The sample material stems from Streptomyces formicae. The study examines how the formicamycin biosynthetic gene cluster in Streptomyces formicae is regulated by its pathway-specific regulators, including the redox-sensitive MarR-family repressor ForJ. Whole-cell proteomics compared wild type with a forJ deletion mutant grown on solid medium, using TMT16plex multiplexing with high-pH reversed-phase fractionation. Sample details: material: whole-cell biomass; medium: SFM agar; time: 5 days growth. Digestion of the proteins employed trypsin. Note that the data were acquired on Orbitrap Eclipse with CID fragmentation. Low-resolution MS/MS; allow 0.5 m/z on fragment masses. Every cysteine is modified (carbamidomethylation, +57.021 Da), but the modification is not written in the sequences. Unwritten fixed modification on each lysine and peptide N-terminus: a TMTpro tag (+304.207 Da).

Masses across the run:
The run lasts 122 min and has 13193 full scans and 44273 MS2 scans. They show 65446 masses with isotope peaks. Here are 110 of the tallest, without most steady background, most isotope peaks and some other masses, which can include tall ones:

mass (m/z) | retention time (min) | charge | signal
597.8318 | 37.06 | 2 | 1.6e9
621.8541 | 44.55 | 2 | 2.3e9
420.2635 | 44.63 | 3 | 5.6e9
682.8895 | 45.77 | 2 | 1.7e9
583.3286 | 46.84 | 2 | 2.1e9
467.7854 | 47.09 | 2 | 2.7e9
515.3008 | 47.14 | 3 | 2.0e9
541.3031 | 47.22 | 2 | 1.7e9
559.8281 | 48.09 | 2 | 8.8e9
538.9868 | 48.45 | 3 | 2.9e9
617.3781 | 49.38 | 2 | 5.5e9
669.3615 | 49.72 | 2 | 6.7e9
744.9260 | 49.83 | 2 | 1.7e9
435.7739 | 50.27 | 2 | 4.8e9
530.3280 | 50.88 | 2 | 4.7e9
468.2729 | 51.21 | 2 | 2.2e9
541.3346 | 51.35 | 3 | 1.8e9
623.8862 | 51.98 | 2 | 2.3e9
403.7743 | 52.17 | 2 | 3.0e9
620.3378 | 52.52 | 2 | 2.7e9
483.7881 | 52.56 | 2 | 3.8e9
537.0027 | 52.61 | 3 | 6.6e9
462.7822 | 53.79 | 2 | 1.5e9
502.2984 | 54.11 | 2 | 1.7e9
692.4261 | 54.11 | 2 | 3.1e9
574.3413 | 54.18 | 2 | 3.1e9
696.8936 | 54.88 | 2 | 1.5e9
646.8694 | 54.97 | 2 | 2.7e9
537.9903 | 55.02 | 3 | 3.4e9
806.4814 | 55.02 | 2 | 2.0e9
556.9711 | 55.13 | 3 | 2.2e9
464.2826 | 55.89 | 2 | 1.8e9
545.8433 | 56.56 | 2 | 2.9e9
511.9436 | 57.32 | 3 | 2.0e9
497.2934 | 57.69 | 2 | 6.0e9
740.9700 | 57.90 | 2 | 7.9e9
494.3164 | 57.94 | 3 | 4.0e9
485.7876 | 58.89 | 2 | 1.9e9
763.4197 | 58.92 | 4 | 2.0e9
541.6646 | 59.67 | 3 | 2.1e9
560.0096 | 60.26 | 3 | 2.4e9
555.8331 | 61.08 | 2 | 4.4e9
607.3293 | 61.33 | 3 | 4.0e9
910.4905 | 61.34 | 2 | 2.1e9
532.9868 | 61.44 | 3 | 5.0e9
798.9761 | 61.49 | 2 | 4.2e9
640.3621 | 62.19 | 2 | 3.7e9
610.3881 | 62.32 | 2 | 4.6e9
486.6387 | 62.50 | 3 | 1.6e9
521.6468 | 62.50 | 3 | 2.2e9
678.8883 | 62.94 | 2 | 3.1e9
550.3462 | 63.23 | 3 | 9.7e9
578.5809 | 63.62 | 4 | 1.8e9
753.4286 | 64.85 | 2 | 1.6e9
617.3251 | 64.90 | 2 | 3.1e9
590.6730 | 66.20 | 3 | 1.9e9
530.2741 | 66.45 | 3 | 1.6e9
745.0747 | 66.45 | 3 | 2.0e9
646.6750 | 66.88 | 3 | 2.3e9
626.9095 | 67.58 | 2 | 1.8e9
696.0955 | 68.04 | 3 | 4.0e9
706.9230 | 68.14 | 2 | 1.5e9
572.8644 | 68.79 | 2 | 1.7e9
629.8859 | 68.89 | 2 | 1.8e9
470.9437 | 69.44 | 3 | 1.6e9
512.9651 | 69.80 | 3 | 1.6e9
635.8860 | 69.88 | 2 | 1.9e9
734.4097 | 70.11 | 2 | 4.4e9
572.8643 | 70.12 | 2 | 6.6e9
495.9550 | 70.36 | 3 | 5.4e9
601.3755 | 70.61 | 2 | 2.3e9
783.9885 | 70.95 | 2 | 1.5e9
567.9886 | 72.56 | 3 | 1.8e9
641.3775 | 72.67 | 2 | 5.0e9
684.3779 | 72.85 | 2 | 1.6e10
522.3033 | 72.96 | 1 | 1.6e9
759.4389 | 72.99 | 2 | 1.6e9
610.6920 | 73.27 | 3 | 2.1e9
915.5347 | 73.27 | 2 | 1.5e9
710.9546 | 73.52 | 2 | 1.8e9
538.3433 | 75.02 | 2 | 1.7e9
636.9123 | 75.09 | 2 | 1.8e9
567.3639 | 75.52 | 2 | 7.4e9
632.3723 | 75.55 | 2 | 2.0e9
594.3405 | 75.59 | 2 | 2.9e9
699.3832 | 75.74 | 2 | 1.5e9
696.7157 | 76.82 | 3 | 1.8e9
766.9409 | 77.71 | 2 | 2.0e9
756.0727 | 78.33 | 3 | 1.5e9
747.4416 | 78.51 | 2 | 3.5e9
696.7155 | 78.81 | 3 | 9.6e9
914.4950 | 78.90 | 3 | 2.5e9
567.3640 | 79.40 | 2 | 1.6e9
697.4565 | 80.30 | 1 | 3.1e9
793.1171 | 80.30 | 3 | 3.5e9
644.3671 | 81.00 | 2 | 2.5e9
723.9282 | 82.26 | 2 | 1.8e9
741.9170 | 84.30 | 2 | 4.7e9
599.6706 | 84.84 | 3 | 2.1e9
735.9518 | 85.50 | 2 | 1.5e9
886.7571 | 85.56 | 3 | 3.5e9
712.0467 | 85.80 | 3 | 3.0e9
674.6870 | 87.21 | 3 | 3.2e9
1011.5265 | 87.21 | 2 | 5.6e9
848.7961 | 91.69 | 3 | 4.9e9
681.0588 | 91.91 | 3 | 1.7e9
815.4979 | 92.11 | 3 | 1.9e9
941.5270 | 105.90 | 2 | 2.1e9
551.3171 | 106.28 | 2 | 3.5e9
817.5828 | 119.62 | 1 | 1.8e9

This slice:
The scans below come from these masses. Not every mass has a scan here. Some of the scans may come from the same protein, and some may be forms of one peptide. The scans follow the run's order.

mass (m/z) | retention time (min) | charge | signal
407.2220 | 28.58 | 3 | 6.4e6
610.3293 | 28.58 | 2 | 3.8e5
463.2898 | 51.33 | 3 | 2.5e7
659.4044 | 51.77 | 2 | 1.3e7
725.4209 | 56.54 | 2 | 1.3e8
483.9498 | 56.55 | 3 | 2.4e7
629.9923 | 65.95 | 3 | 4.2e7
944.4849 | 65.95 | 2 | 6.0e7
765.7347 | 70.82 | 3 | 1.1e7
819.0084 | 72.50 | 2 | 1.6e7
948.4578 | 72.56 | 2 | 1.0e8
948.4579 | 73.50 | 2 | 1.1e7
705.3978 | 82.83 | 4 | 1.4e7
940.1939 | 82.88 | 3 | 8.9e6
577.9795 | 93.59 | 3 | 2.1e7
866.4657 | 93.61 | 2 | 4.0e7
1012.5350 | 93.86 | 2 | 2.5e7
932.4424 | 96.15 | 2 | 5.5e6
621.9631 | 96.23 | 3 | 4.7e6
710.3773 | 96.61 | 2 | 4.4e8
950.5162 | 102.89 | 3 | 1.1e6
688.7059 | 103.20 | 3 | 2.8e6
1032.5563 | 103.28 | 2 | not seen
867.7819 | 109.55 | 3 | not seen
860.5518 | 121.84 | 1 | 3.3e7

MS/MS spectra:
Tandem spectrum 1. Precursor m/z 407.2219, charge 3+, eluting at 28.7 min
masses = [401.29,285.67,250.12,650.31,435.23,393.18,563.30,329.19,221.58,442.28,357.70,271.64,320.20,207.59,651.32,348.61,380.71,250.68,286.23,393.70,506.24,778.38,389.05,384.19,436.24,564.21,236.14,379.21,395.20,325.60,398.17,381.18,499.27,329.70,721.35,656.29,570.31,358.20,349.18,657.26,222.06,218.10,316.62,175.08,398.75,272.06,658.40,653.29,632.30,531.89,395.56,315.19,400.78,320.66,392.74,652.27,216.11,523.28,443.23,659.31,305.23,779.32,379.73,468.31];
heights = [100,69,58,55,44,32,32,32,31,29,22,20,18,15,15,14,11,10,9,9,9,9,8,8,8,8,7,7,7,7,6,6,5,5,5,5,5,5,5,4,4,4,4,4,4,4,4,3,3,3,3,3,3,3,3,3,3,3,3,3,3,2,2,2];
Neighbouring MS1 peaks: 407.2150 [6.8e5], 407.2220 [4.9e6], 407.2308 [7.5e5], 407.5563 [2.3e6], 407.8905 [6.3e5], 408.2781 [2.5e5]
Explained peaks: 175.08 is y1, 221.58 is b1^2, 250.12 is b2^2, 285.67 is b3^2, 320.20 is y2-18 or b4-18^2, 329.19 is b4^2, 348.61 is b5-18^2, 357.70 is b5^2, 380.71 is y8-18^2, 384.19 is b6-18^2, 393.18 is b6^2, 401.29 is p-18^3, 435.23 is y3, 436.24 is y3 iso1, 442.28 is b1, 443.23 is b1 iso1, 499.27 is b2, 506.24 is y4, 523.28 is b8^2, 563.30 is y5, 564.21 is y5 iso1, 570.31 is b3, 650.31 is y6, 651.32 is y6 iso1, 721.35 is y7, 778.38 is y8, 779.32 is y8 iso1
Candidates:
1. HGASGAPYR: 99%
Source protein: Aspartate carbamoyltransferase (pyrB, A0A291Q455)

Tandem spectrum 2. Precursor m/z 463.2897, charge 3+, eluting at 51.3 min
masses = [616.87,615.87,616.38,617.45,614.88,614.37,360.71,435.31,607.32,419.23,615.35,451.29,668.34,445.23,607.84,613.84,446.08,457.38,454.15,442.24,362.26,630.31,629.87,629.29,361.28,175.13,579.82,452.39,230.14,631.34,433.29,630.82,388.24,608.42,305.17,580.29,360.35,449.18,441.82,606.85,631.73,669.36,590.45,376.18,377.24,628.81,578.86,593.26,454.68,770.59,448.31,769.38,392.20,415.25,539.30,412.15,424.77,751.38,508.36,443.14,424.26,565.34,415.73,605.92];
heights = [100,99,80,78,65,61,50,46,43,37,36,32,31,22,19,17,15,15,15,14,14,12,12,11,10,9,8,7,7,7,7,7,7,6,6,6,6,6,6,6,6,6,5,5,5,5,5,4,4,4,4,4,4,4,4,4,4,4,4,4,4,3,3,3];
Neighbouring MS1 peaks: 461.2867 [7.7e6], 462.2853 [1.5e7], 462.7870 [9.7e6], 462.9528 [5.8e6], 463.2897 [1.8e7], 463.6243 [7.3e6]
Explained peaks: -
Candidates: unassigned

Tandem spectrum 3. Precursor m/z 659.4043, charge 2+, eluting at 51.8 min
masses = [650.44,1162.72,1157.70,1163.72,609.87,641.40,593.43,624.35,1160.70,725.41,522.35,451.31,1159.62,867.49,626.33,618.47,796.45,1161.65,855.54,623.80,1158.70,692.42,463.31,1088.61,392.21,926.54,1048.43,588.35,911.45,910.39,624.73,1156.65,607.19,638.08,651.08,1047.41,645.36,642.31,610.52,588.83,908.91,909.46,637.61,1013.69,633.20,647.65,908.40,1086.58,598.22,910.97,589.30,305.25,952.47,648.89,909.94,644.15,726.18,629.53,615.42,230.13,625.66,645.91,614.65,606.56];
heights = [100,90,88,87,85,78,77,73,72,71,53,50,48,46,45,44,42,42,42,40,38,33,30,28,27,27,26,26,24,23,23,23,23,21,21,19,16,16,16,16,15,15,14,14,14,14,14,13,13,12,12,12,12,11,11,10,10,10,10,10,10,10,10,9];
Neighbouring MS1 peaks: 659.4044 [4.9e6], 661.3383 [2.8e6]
Explained peaks: 392.21 is b1, 451.31 is y1, 463.31 is b2, 522.35 is y2, 593.43 is y3, 626.33 is b3, 650.44 is p-18^2, 692.42 is y4, 725.41 is b4, 796.45 is b5, 855.54 is y5, 867.49 is b6, 926.54 is y6
Candidates:
1. SAYVAAK: 99%
Source protein: D-beta-hydroxybutyrate dehydrogenase (KY5_6970, A0A291QK91)

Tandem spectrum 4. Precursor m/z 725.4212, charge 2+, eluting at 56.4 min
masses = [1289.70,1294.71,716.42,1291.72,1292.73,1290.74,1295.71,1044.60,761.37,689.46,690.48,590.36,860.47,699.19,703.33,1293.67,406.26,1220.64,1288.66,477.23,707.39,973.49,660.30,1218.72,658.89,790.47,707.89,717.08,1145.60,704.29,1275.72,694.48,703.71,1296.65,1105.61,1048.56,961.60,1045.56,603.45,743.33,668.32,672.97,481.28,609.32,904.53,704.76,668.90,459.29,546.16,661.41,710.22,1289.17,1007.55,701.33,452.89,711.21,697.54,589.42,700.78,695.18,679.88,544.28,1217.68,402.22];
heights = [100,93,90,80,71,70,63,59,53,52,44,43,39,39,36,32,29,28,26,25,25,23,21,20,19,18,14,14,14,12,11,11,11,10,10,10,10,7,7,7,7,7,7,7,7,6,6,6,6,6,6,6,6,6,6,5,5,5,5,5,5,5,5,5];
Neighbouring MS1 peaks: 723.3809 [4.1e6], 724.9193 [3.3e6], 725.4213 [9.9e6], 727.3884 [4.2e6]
Explained peaks: 402.22 is y4, 406.26 is b1, 459.29 is b2-18, 477.23 is b2, 546.16 is y6, 590.36 is b3, 603.45 is y7, 660.30 is y8, 689.46 is b4, 716.42 is p-18^2, 743.33 is y9-18, 761.37 is y9, 790.47 is b5, 860.47 is y10, 904.53 is b7, 961.60 is b8, 973.49 is y11, 1044.60 is y12, 1045.56 is y12 iso1, 1048.56 is b9, 1105.61 is b10, 1218.72 is b11, 1275.72 is b12
Candidates:
1. TALVTGGGSGIGR: 99%
Source protein: D-beta-hydroxybutyrate dehydrogenase (KY5_6970, A0A291QK91)

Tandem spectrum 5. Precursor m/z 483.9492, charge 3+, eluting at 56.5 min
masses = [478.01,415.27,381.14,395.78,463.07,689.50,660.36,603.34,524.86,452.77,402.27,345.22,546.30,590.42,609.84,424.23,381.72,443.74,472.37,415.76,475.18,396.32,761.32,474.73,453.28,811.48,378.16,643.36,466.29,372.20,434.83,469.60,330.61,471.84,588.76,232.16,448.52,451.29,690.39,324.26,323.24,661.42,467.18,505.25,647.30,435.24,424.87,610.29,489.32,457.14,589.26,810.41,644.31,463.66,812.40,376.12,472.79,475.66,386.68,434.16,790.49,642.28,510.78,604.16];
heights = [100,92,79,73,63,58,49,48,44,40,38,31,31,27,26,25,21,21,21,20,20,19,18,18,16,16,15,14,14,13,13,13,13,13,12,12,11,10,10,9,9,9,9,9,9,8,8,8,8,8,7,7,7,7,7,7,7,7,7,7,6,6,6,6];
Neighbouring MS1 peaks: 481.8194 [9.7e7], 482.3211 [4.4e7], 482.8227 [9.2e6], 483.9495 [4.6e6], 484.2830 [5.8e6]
Same neutral mass as scan 4, at another charge and at about the same time. Recurring here: scan 4's b3, b4, b5, y4, y6, y7, y8 and y9.
Explained peaks: 232.16 is y2, 330.61 is y8^2, 345.22 is y3, 381.14 is y9^2, 402.27 is y4, 415.27 is b6-18^2, 424.23 is b6^2, 443.74 is b7-18^2, 452.77 is b7^2, 478.01 is p-18^3, 489.32 is y5, 524.86 is b9^2, 546.30 is y6, 590.42 is b3, 603.34 is y7, 604.16 is y7 iso1, 609.84 is b11^2, 643.36 is y8-17, 644.31 is y8-17 iso1, 660.36 is y8, 661.42 is y8 iso1, 689.50 is b4, 690.39 is b4 iso1, 761.32 is y9, 790.49 is b5
Candidates:
1. TALVTGGGSGIGR: 99%
Source protein: D-beta-hydroxybutyrate dehydrogenase (KY5_6970, A0A291QK91)

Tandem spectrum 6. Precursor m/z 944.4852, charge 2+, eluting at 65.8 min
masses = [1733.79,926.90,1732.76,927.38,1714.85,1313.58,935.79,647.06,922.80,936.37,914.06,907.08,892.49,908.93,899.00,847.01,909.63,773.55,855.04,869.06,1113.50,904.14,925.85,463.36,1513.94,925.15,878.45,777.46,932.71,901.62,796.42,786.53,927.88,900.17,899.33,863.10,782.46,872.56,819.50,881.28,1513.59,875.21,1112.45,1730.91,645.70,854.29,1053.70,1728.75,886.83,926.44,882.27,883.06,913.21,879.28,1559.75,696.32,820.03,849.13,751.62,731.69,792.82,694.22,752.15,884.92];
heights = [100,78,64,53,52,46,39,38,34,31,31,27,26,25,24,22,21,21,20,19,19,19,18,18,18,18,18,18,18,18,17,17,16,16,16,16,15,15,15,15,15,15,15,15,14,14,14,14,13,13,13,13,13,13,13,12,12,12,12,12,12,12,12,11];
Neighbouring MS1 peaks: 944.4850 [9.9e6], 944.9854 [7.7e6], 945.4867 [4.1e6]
Explained peaks: 463.36 is b2, 647.06 is y5, 935.79 is p-18^2, 936.37 is p-17^2, 1053.70 is b7, 1112.45 is y9
Candidates:
1. ASLSLYNTSEEVDR: 90%
Source protein: cysteine desulfurase (KY5_2745, A0A291Q8G7)

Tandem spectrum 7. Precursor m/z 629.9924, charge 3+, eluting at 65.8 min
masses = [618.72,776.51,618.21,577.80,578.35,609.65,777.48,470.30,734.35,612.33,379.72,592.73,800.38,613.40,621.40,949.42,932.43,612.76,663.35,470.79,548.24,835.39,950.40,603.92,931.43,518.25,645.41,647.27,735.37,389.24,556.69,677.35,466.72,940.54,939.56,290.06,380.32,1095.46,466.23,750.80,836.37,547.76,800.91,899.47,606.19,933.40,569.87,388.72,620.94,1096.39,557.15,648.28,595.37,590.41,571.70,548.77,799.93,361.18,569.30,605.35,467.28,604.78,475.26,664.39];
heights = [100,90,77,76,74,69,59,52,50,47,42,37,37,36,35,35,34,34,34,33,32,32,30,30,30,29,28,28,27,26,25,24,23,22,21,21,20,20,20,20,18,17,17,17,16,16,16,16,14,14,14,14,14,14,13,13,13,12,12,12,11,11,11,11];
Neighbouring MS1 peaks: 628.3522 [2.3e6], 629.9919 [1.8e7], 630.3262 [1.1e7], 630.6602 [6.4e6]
Explained peaks: 290.06 is y2, 389.24 is y3, 475.26 is y8^2, 518.25 is y4, 556.69 is y9^2, 577.80 is b8^2, 612.33 is b9-18^2, 621.40 is b9^2, 645.41 is b4-18, 647.27 is y5, 648.28 is y5 iso1, 663.35 is b4, 664.39 is b4 iso1, 734.35 is y6, 735.37 is y6 iso1, 776.51 is b5, 800.38 is b12^2, 835.39 is y7, 836.37 is y7 iso1, 931.43 is y8-18, 939.56 is b6, 949.42 is y8, 1095.46 is y9-17, 1096.39 is y9-17 iso1
Candidates:
1. ASLSLYNTSEEVDR: 99%
Source protein: cysteine desulfurase (KY5_2745, A0A291Q8G7)

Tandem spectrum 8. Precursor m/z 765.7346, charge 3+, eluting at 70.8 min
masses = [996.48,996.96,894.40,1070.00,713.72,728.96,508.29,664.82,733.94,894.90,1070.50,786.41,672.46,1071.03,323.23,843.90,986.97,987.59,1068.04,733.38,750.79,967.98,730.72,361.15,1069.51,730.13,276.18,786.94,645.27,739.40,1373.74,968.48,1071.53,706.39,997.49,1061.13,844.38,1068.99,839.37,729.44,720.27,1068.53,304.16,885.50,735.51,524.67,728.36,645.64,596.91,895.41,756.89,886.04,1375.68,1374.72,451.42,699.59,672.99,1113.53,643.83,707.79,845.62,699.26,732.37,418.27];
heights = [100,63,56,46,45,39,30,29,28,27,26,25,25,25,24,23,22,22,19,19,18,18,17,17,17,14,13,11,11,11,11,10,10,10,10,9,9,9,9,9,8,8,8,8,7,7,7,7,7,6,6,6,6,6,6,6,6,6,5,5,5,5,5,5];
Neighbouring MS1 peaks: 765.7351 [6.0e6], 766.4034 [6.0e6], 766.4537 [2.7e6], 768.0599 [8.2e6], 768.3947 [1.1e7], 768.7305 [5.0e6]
Explained peaks: -
Candidates: no confident match

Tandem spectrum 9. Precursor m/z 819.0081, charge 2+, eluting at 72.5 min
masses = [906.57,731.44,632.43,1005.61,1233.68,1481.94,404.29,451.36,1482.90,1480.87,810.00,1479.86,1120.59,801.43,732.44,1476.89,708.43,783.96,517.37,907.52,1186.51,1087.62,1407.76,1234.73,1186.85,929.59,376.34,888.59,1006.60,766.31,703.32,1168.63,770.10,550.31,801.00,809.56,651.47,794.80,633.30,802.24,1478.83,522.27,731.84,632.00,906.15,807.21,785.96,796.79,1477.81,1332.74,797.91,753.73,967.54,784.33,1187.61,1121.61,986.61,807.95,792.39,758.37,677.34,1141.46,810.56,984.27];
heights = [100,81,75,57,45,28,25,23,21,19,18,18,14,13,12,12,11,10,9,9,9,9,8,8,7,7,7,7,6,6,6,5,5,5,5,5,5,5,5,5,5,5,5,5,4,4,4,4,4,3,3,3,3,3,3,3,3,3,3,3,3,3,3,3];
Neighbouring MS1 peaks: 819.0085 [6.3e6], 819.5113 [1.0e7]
Explained peaks: 376.34 is a1, 404.29 is b1, 451.36 is y1, 517.37 is b2, 550.31 is y2, 632.43 is b3, 633.30 is b3 iso1, 651.47 is y3, 708.43 is y4, 731.44 is b4, 792.39 is y5-17, 809.56 is y5, 810.00 is p-18^2, 888.59 is y6-18, 906.57 is y6, 907.52 is y6 iso1, 929.59 is b6, 986.61 is b7, 1005.61 is y7, 1006.60 is y7 iso1, 1087.62 is b8, 1120.59 is y8, 1121.61 is y8 iso1, 1168.63 is b9-18, 1186.85 is b9, 1233.68 is y9, 1234.73 is y9 iso1
Candidates:
1. VLDVPTGTVK: 99%
Source protein: RNA polymerase sigma-70 factor (KY5_4051, A0A291QBI9)

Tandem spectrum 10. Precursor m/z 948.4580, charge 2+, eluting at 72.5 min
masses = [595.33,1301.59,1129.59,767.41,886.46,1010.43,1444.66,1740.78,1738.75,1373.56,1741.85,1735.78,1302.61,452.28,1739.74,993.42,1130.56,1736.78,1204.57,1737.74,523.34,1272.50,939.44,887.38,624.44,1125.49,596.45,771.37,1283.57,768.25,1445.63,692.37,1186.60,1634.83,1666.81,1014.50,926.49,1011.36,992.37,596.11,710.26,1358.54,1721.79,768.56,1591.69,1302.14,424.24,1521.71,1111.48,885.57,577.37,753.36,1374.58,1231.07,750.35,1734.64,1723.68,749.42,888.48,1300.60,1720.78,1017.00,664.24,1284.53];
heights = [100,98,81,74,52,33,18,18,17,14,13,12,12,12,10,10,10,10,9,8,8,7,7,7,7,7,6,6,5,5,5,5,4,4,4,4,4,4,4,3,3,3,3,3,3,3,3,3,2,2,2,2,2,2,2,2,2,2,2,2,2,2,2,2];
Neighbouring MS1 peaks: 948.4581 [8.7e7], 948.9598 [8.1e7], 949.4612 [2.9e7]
Explained peaks: 424.24 is a1, 452.28 is b1, 523.34 is b2, 577.37 is y5-18, 595.33 is y5, 624.44 is b3, 692.37 is y6-18, 710.26 is y6, 749.42 is y7-18, 750.35 is y7-17, 753.36 is b4-18, 767.41 is y7, 768.25 is y7 iso1, 771.37 is b4, 886.46 is b5, 887.38 is b5 iso1, 939.44 is p-18^2, 992.37 is y9-18, 993.42 is y9-17, 1010.43 is y9, 1011.36 is y9 iso1, 1014.50 is b6, 1111.48 is b7-18, 1125.49 is y10, 1129.59 is b7, 1130.56 is b7 iso1, 1186.60 is b8, 1272.50 is y11, 1283.57 is b9-18, 1301.59 is b9, 1358.54 is b10, 1373.56 is y12, 1374.58 is y12 iso1, 1444.66 is y13, 1445.63 is y13 iso1, 1521.71 is b11, 1634.83 is b12, 1721.79 is b13
Candidates:
1. FATFDQDGN(deam)GYISR: 99%
Source protein: Putative calcium binding protein (KY5_3550c, A0A291QAI0)

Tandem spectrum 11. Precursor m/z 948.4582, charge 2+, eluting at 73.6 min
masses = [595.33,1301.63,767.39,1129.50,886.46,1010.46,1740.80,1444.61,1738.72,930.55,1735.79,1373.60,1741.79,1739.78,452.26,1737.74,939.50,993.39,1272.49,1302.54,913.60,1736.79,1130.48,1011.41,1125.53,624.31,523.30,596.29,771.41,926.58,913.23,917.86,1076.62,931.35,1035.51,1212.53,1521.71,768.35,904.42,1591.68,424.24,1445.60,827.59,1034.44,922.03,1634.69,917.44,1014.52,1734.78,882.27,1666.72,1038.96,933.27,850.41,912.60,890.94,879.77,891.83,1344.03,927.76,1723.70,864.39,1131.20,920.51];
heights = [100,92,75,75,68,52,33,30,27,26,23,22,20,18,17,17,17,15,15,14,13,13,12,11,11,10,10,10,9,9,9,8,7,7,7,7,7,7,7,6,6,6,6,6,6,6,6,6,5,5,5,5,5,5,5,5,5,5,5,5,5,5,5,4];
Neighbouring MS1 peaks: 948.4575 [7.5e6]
The same precursor as scan 10. The peaks in common include scan 10's b12, y5, y7, y9, y10, y11, y12 and y13.
Explained peaks: 424.24 is a1, 452.26 is b1, 523.30 is b2, 595.33 is y5, 624.31 is b3, 767.39 is y7, 768.35 is y7 iso1, 771.41 is b4, 864.39 is y8-18, 882.27 is y8, 886.46 is b5, 939.50 is p-18^2, 993.39 is y9-17, 1010.46 is y9, 1011.41 is y9 iso1, 1014.52 is b6, 1125.53 is y10, 1129.50 is b7, 1130.48 is b7 iso1, 1272.49 is y11, 1301.63 is b9, 1302.54 is b9 iso1, 1373.60 is y12, 1444.61 is y13, 1445.60 is y13 iso1, 1521.71 is b11, 1634.69 is b12
Candidates:
1. FATFDQDGN(deam)GYISR: 99%
Source protein: Putative calcium binding protein (KY5_3550c, A0A291QAI0)

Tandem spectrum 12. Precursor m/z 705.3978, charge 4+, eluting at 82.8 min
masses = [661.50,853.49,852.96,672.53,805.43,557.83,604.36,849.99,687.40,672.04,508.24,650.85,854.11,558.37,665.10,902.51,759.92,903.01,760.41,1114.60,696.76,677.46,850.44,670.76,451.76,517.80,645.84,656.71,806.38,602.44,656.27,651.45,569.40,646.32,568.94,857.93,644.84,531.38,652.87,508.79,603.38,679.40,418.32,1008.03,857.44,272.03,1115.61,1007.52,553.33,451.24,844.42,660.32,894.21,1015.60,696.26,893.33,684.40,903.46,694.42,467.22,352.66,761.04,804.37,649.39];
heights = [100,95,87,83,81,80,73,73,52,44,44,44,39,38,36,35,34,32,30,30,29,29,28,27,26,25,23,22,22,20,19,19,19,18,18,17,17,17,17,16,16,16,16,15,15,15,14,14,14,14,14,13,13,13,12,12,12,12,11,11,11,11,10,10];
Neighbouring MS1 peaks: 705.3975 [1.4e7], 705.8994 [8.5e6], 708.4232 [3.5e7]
Explained peaks: 272.03 is y2, 517.80 is y6^2, 553.33 is y7^2, 602.44 is b3-18 or y13^3, 645.84 is y9^2, 649.39 is a4, 660.32 is b4-17, 677.46 is b4, 759.92 is y11^2, 805.43 is b5, 806.38 is b5 iso1, 852.96 is y12^2, 857.93 is b13^2, 902.51 is b6 or y13^2, 1008.03 is y15^2, 1015.60 is b7, 1114.60 is b8, 1115.61 is b8 iso1
Candidates:
1. TVN(deam)GQPLVWLDNAATTQKPR: 90%
Source protein: cysteine desulfurase (KY5_2745, A0A291Q8G7)

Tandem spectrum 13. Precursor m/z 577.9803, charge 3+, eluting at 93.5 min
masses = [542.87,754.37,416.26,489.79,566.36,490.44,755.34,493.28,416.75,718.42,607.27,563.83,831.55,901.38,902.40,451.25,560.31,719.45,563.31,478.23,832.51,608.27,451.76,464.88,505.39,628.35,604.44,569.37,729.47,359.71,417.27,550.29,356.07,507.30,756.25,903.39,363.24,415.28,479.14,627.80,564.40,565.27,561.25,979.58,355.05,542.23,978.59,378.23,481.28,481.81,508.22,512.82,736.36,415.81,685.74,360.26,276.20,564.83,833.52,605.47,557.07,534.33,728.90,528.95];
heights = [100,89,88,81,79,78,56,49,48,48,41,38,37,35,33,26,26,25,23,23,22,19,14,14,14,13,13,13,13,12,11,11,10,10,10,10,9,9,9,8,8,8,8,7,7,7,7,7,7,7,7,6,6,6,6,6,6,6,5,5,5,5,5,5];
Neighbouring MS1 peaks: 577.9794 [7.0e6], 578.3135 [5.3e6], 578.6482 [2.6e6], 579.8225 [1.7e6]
Explained peaks: 276.20 is y2, 363.24 is y3, 378.23 is a1, 451.25 is y7^2, 478.23 is y4, 479.14 is y4 iso1, 489.79 is b6^2, 505.39 is b2, 563.83 is b7^2, 604.44 is b3, 605.47 is b3 iso1, 607.27 is y5, 608.27 is y5 iso1, 628.35 is b8^2, 718.42 is b4, 719.45 is b4 iso1, 728.90 is b10^2, 736.36 is y6-18, 754.37 is y6, 755.34 is y6 iso1, 831.55 is b5, 832.51 is b5 iso1, 901.38 is y7, 978.59 is b6
Candidates:
1. TVVNLFFEDSTR: 99%
Source protein: Aspartate carbamoyltransferase (pyrB, A0A291Q455)

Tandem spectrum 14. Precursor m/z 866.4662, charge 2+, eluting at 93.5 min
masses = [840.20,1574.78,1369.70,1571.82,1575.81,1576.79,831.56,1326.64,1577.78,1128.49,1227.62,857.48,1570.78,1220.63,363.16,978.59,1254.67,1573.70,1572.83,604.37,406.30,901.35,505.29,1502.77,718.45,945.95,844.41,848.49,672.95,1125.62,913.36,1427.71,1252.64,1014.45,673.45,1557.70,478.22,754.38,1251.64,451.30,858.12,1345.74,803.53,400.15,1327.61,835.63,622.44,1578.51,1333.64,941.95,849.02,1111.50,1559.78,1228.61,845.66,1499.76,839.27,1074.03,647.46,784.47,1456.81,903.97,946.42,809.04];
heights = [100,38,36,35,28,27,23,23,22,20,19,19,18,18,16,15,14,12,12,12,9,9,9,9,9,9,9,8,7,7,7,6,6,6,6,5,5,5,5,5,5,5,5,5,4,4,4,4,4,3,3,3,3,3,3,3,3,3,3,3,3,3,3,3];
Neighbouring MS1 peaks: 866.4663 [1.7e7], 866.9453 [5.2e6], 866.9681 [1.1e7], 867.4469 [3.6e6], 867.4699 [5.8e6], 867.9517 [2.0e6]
The same neutral mass as scan 13, in a different charge state and at about the same time. Shared peaks include scan 13's b4, b5, b6, y3, y4, y6, y7 and y7^2.
Explained peaks: 363.16 is y3, 406.30 is b1, 451.30 is y7^2, 478.22 is y4, 505.29 is b2, 604.37 is b3, 718.45 is b4, 754.38 is y6, 803.53 is a5, 831.56 is b5, 857.48 is p-18^2, 901.35 is y7, 978.59 is b6, 1014.45 is y8, 1111.50 is y9-17, 1125.62 is b7, 1128.49 is y9, 1227.62 is y10, 1228.61 is y10 iso1, 1254.67 is b8, 1326.64 is y11, 1327.61 is y11 iso1, 1369.70 is b9, 1456.81 is b10, 1557.70 is b11
Candidates:
1. TVVNLFFEDSTR: 99%
Source protein: Aspartate carbamoyltransferase (pyrB, A0A291Q455)

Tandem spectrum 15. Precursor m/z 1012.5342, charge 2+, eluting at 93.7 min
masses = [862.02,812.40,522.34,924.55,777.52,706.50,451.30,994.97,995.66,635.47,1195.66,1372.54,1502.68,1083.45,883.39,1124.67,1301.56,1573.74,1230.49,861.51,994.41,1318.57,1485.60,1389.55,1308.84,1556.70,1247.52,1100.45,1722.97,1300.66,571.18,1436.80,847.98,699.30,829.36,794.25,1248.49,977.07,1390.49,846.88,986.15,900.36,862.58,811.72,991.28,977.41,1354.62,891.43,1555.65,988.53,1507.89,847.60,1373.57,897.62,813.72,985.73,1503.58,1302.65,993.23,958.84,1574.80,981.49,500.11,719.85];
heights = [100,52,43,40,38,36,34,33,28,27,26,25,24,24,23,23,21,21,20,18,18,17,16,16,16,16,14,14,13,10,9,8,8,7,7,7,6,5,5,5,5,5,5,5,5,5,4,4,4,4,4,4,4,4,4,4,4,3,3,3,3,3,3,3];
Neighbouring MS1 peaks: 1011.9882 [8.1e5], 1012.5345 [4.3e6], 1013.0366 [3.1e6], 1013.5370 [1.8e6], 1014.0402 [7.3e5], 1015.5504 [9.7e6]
Explained peaks: -
Candidates: unassigned

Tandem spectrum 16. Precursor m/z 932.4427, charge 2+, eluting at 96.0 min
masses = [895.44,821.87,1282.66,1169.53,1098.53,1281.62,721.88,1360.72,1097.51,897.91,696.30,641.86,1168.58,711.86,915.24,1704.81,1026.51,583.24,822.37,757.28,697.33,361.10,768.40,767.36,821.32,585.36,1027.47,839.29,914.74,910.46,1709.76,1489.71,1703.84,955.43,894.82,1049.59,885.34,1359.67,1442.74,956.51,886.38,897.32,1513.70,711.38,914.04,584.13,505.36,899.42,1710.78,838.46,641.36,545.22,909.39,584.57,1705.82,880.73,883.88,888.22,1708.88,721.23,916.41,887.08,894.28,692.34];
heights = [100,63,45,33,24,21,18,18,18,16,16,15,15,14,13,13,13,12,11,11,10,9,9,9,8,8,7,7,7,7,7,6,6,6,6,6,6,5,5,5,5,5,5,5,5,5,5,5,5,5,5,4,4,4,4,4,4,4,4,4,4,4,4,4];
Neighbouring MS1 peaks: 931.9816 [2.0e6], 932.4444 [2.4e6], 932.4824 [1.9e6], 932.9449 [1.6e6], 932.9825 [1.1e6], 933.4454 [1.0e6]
Explained peaks: 583.24 is y5, 584.13 is y5 iso1, 696.30 is y6 or b3, 767.36 is y7, 838.46 is y8, 909.39 is y9, 955.43 is b6, 1026.51 is b7, 1027.47 is b7 iso1, 1097.51 is b8, 1168.58 is y12 or b9, 1281.62 is b10
Candidates:
1. EDFSTAAAALCAEFG: 85%
Source protein: Putative calcium binding protein (KY5_3550c, A0A291QAI0)

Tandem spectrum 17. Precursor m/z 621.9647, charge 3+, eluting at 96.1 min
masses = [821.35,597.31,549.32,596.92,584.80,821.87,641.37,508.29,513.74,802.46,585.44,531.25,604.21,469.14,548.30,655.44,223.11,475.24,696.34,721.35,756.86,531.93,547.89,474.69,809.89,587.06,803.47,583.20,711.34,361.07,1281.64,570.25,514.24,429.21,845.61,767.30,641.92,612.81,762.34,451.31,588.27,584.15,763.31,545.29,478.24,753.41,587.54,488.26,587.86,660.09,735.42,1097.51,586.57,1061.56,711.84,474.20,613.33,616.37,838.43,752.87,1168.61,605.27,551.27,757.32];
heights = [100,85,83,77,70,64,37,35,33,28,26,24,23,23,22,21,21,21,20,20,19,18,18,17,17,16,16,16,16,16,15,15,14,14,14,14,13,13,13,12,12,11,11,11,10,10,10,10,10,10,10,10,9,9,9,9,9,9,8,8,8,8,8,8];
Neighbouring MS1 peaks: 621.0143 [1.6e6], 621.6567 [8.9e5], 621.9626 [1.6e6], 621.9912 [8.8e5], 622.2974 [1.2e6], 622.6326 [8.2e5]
Same neutral mass as scan 16, at another charge and at about the same time. The peaks in common include scan 16's b8, b10, y5, y7 and y8.
Explained peaks: 223.11 is y2, 513.74 is b7^2, 531.25 is b2-18, 549.32 is b2 or b8^2, 583.20 is y5, 584.80 is b9^2, 616.37 is p-18^3, 641.37 is b10^2, 696.34 is y6 or b3, 721.35 is b11^2, 756.86 is b12^2, 767.30 is y7, 821.35 is b13^2, 838.43 is y8, 1097.51 is b8, 1168.61 is b9 or y12, 1281.64 is b10
Candidates:
1. EDFSTAAAALCAEFG: 90%
Source protein: Putative calcium binding protein (KY5_3550c, A0A291QAI0)

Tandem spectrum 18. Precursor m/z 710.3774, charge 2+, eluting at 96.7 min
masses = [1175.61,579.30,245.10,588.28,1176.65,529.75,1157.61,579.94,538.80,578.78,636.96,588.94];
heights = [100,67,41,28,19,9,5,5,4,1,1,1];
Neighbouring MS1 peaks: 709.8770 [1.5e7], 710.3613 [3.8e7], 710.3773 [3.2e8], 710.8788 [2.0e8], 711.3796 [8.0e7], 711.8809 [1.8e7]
Explained peaks: 245.10 is y2, 538.80 is b7^2, 1157.61 is b8-18, 1175.61 is b8, 1176.65 is b8 iso1
Candidates:
1. AFAAYFTVPE: 60%
Source protein: Putative calcium binding protein (KY5_3550c, A0A291QAI0), if the peptide is right

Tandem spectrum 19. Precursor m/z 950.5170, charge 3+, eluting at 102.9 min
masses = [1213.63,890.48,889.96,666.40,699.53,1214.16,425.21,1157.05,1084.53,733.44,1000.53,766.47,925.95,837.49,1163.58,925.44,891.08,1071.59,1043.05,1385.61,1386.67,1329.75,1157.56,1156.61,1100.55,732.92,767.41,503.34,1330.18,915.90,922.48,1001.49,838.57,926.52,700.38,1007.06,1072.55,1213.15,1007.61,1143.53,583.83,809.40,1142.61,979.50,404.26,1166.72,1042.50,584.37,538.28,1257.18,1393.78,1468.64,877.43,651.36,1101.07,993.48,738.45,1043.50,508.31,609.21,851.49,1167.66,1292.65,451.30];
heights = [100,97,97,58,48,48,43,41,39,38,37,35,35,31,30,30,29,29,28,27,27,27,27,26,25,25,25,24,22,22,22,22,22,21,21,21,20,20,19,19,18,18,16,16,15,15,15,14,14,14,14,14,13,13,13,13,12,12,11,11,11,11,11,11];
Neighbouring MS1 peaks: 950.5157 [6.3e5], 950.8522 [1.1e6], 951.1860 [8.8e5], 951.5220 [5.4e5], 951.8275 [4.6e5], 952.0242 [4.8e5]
Explained peaks: 404.26 is b1, 425.21 is y3, 503.34 is b2, 538.28 is y4, 651.36 is y5, 699.53 is b4, 700.38 is b4 iso1, 733.44 is b12^2, 766.47 is y6, 837.49 is y7, 838.57 is y7 iso1, 890.48 is b15^2, 925.95 is b16^2, 1000.53 is y8, 1001.49 is y8 iso1, 1007.06 is b17^2, 1042.50 is b18^2, 1071.59 is y9, 1072.55 is y9 iso1, 1142.61 is y10, 1157.05 is b20^2, 1166.72 is b9, 1167.66 is b9 iso1, 1213.63 is b21^2, 1257.18 is b22^2, 1385.61 is y12, 1386.67 is y12 iso1
Candidates:
1. VVPVPLDAAGQIDQAAYADLLSYR: 99%
Source protein: cysteine desulfurase (KY5_2745, A0A291Q8G7)

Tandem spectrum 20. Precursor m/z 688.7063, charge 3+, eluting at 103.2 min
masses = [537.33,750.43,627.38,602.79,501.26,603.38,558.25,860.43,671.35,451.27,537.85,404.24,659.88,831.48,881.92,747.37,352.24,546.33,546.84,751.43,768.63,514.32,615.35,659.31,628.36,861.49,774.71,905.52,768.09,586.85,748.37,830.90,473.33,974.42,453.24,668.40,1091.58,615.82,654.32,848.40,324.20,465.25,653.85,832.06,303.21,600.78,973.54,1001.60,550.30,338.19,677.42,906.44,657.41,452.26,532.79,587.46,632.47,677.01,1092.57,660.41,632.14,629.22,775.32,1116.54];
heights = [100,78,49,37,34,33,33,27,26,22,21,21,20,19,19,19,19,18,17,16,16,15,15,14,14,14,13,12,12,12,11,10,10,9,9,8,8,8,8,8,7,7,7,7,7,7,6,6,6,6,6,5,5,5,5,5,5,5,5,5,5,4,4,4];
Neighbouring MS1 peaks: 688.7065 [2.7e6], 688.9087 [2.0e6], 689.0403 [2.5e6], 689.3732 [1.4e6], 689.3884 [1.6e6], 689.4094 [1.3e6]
Explained peaks: 303.21 is y2, 404.24 is y3, 473.33 is b2-17, 537.33 is b8-18^2, 546.33 is b8^2, 602.79 is b9^2, 615.35 is y5-17, 632.47 is y5, 659.88 is b10^2, 747.37 is y6, 748.37 is y6 iso1, 774.71 is b12^2, 830.90 is b13^2, 848.40 is b6, 860.43 is y7, 861.49 is y7 iso1, 881.92 is b14^2, 905.52 is b7, 906.44 is b7 iso1, 973.54 is y8, 1091.58 is b8, 1092.57 is b8 iso1
Candidates:
1. GQSTGLGWLLDDLTQR: 90%
Source protein: Roadblock/LAMTOR2 domain-containing protein (KY5_0534c, A0A291Q1T4)

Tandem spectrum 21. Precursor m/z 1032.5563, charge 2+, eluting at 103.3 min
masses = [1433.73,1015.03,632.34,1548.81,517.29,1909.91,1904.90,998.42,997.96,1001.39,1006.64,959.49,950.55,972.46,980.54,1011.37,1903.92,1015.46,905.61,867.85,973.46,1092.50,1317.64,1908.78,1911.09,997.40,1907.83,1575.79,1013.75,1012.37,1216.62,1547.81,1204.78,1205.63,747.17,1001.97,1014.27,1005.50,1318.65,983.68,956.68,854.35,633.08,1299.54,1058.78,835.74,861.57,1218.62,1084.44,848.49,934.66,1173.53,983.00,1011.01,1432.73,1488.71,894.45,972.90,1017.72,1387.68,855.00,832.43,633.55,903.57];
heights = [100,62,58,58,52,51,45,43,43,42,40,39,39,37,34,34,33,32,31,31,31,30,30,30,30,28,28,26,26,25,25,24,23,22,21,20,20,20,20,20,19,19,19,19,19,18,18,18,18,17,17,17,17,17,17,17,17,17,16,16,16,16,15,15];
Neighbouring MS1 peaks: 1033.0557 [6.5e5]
Same neutral mass as scan 20, in a different charge state and at about the same time. The peaks in common include that scan's b6, b7, y5 and y6.
Explained peaks: 517.29 is y4, 632.34 is y5, 747.17 is y6, 848.49 is b6, 905.61 is b7, 1204.78 is b9, 1216.62 is y10, 1317.64 is b10, 1318.65 is b10 iso1, 1432.73 is b11, 1547.81 is b12
Candidates:
1. GQSTGLGWLLDDLTQR: 90%
Source protein: Roadblock/LAMTOR2 domain-containing protein (KY5_0534c, A0A291Q1T4)

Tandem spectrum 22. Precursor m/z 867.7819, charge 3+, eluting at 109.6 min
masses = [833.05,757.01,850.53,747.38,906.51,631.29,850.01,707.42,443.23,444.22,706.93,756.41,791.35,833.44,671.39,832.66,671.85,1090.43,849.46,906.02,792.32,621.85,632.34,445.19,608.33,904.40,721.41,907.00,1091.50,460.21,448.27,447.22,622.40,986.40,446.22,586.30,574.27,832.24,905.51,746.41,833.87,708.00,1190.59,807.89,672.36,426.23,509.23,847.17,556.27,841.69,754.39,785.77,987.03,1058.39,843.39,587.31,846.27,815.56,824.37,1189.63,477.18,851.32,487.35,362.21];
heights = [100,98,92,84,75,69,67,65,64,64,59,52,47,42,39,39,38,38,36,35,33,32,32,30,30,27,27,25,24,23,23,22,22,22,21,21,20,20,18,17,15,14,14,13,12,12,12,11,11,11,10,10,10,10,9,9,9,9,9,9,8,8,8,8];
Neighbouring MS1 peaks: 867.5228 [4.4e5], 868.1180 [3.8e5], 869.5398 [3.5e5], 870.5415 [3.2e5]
Explained peaks: 477.18 is y4, 556.27 is y5-18, 574.27 is y5, 586.30 is y10-18^2 or b8^2, 631.29 is y6, 671.39 is b10^2, 706.93 is b11^2, 747.38 is b12-18^2, 756.41 is b12^2, 791.35 is y7, 849.46 is b13^2, 904.40 is y8, 905.51 is y8 iso1, 906.51 is b14^2, 986.40 is b15^2, 1090.43 is y9, 1091.50 is y9 iso1, 1189.63 is y10
Candidates:
1. LIEPDEVAAVAVWLCGPHTGY: 90%
Source protein: D-beta-hydroxybutyrate dehydrogenase (KY5_6970, A0A291QK91)

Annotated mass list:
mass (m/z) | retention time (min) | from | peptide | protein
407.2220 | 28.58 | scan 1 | HGASGAPYR | pyrB
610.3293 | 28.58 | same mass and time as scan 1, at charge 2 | HGASGAPYR | pyrB
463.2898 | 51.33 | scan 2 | unknown | -
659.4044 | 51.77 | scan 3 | SAYVAAK | D-beta-hydroxybutyrate dehydrogenase (A0A291QK91)
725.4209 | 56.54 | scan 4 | TALVTGGGSGIGR | D-beta-hydroxybutyrate dehydrogenase (A0A291QK91)
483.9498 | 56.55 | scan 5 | TALVTGGGSGIGR | D-beta-hydroxybutyrate dehydrogenase (A0A291QK91)
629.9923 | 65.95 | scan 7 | ASLSLYNTSEEVDR | cysteine desulfurase (A0A291Q8G7)
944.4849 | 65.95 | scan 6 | ASLSLYNTSEEVDR | cysteine desulfurase (A0A291Q8G7)
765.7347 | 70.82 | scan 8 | unknown | -
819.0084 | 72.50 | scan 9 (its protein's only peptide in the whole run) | VLDVPTGTVK | RNA polymerase sigma-70 factor (A0A291QBI9) (rests on one peptide)
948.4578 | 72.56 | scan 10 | FATFDQDGN(deam)GYISR | Putative calcium binding protein (A0A291QAI0)
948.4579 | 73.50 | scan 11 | FATFDQDGN(deam)GYISR | Putative calcium binding protein (A0A291QAI0)
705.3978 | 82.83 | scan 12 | TVN(deam)GQPLVWLDNAATTQKPR | cysteine desulfurase (A0A291Q8G7)
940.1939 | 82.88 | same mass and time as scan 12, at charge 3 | TVN(deam)GQPLVWLDNAATTQKPR | cysteine desulfurase (A0A291Q8G7)
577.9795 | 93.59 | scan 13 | TVVNLFFEDSTR | pyrB
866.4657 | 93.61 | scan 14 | TVVNLFFEDSTR | pyrB
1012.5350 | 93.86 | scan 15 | unknown | -
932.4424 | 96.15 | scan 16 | EDFSTAAAALCAEFG | Putative calcium binding protein (A0A291QAI0)
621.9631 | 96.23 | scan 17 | EDFSTAAAALCAEFG | Putative calcium binding protein (A0A291QAI0)
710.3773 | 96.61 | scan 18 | AFAAYFTVPE (uncertain) | Putative calcium binding protein (A0A291QAI0), if the peptide is right
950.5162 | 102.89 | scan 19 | VVPVPLDAAGQIDQAAYADLLSYR | cysteine desulfurase (A0A291Q8G7)
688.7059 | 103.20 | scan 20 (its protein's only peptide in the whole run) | GQSTGLGWLLDDLTQR | Roadblock/LAMTOR2 domain-containing protein (A0A291Q1T4) (rests on one peptide)
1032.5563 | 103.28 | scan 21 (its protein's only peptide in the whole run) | GQSTGLGWLLDDLTQR | Roadblock/LAMTOR2 domain-containing protein (A0A291Q1T4) (rests on one peptide)
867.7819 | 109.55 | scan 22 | LIEPDEVAAVAVWLCGPHTGY | D-beta-hydroxybutyrate dehydrogenase (A0A291QK91)
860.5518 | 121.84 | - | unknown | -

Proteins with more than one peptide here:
- Scans 1, 13 and 14: 2 peptides of Aspartate carbamoyltransferase (pyrB, A0A291Q455). These scans cover residues 44-55 and 106-114 of its 328 residues.
- Scans 3, 4, 5 and 22: 3 peptides of D-beta-hydroxybutyrate dehydrogenase (KY5_6970, A0A291QK91). These scans cover residues 35-47, 168-174 and 240-260 of its 275 residues.
- Scans 6, 7, 12 and 19: 3 peptides of cysteine desulfurase (KY5_2745, A0A291Q8G7). These scans cover residues 52-71, 175-198 and 414-427 of its 439 residues.
- Scans 10, 11, 16 and 17: 2 peptides of Putative calcium binding protein (KY5_3550c, A0A291QAI0). These scans cover residues 14-42 of its 170 residues. Scan 18 may belong here too.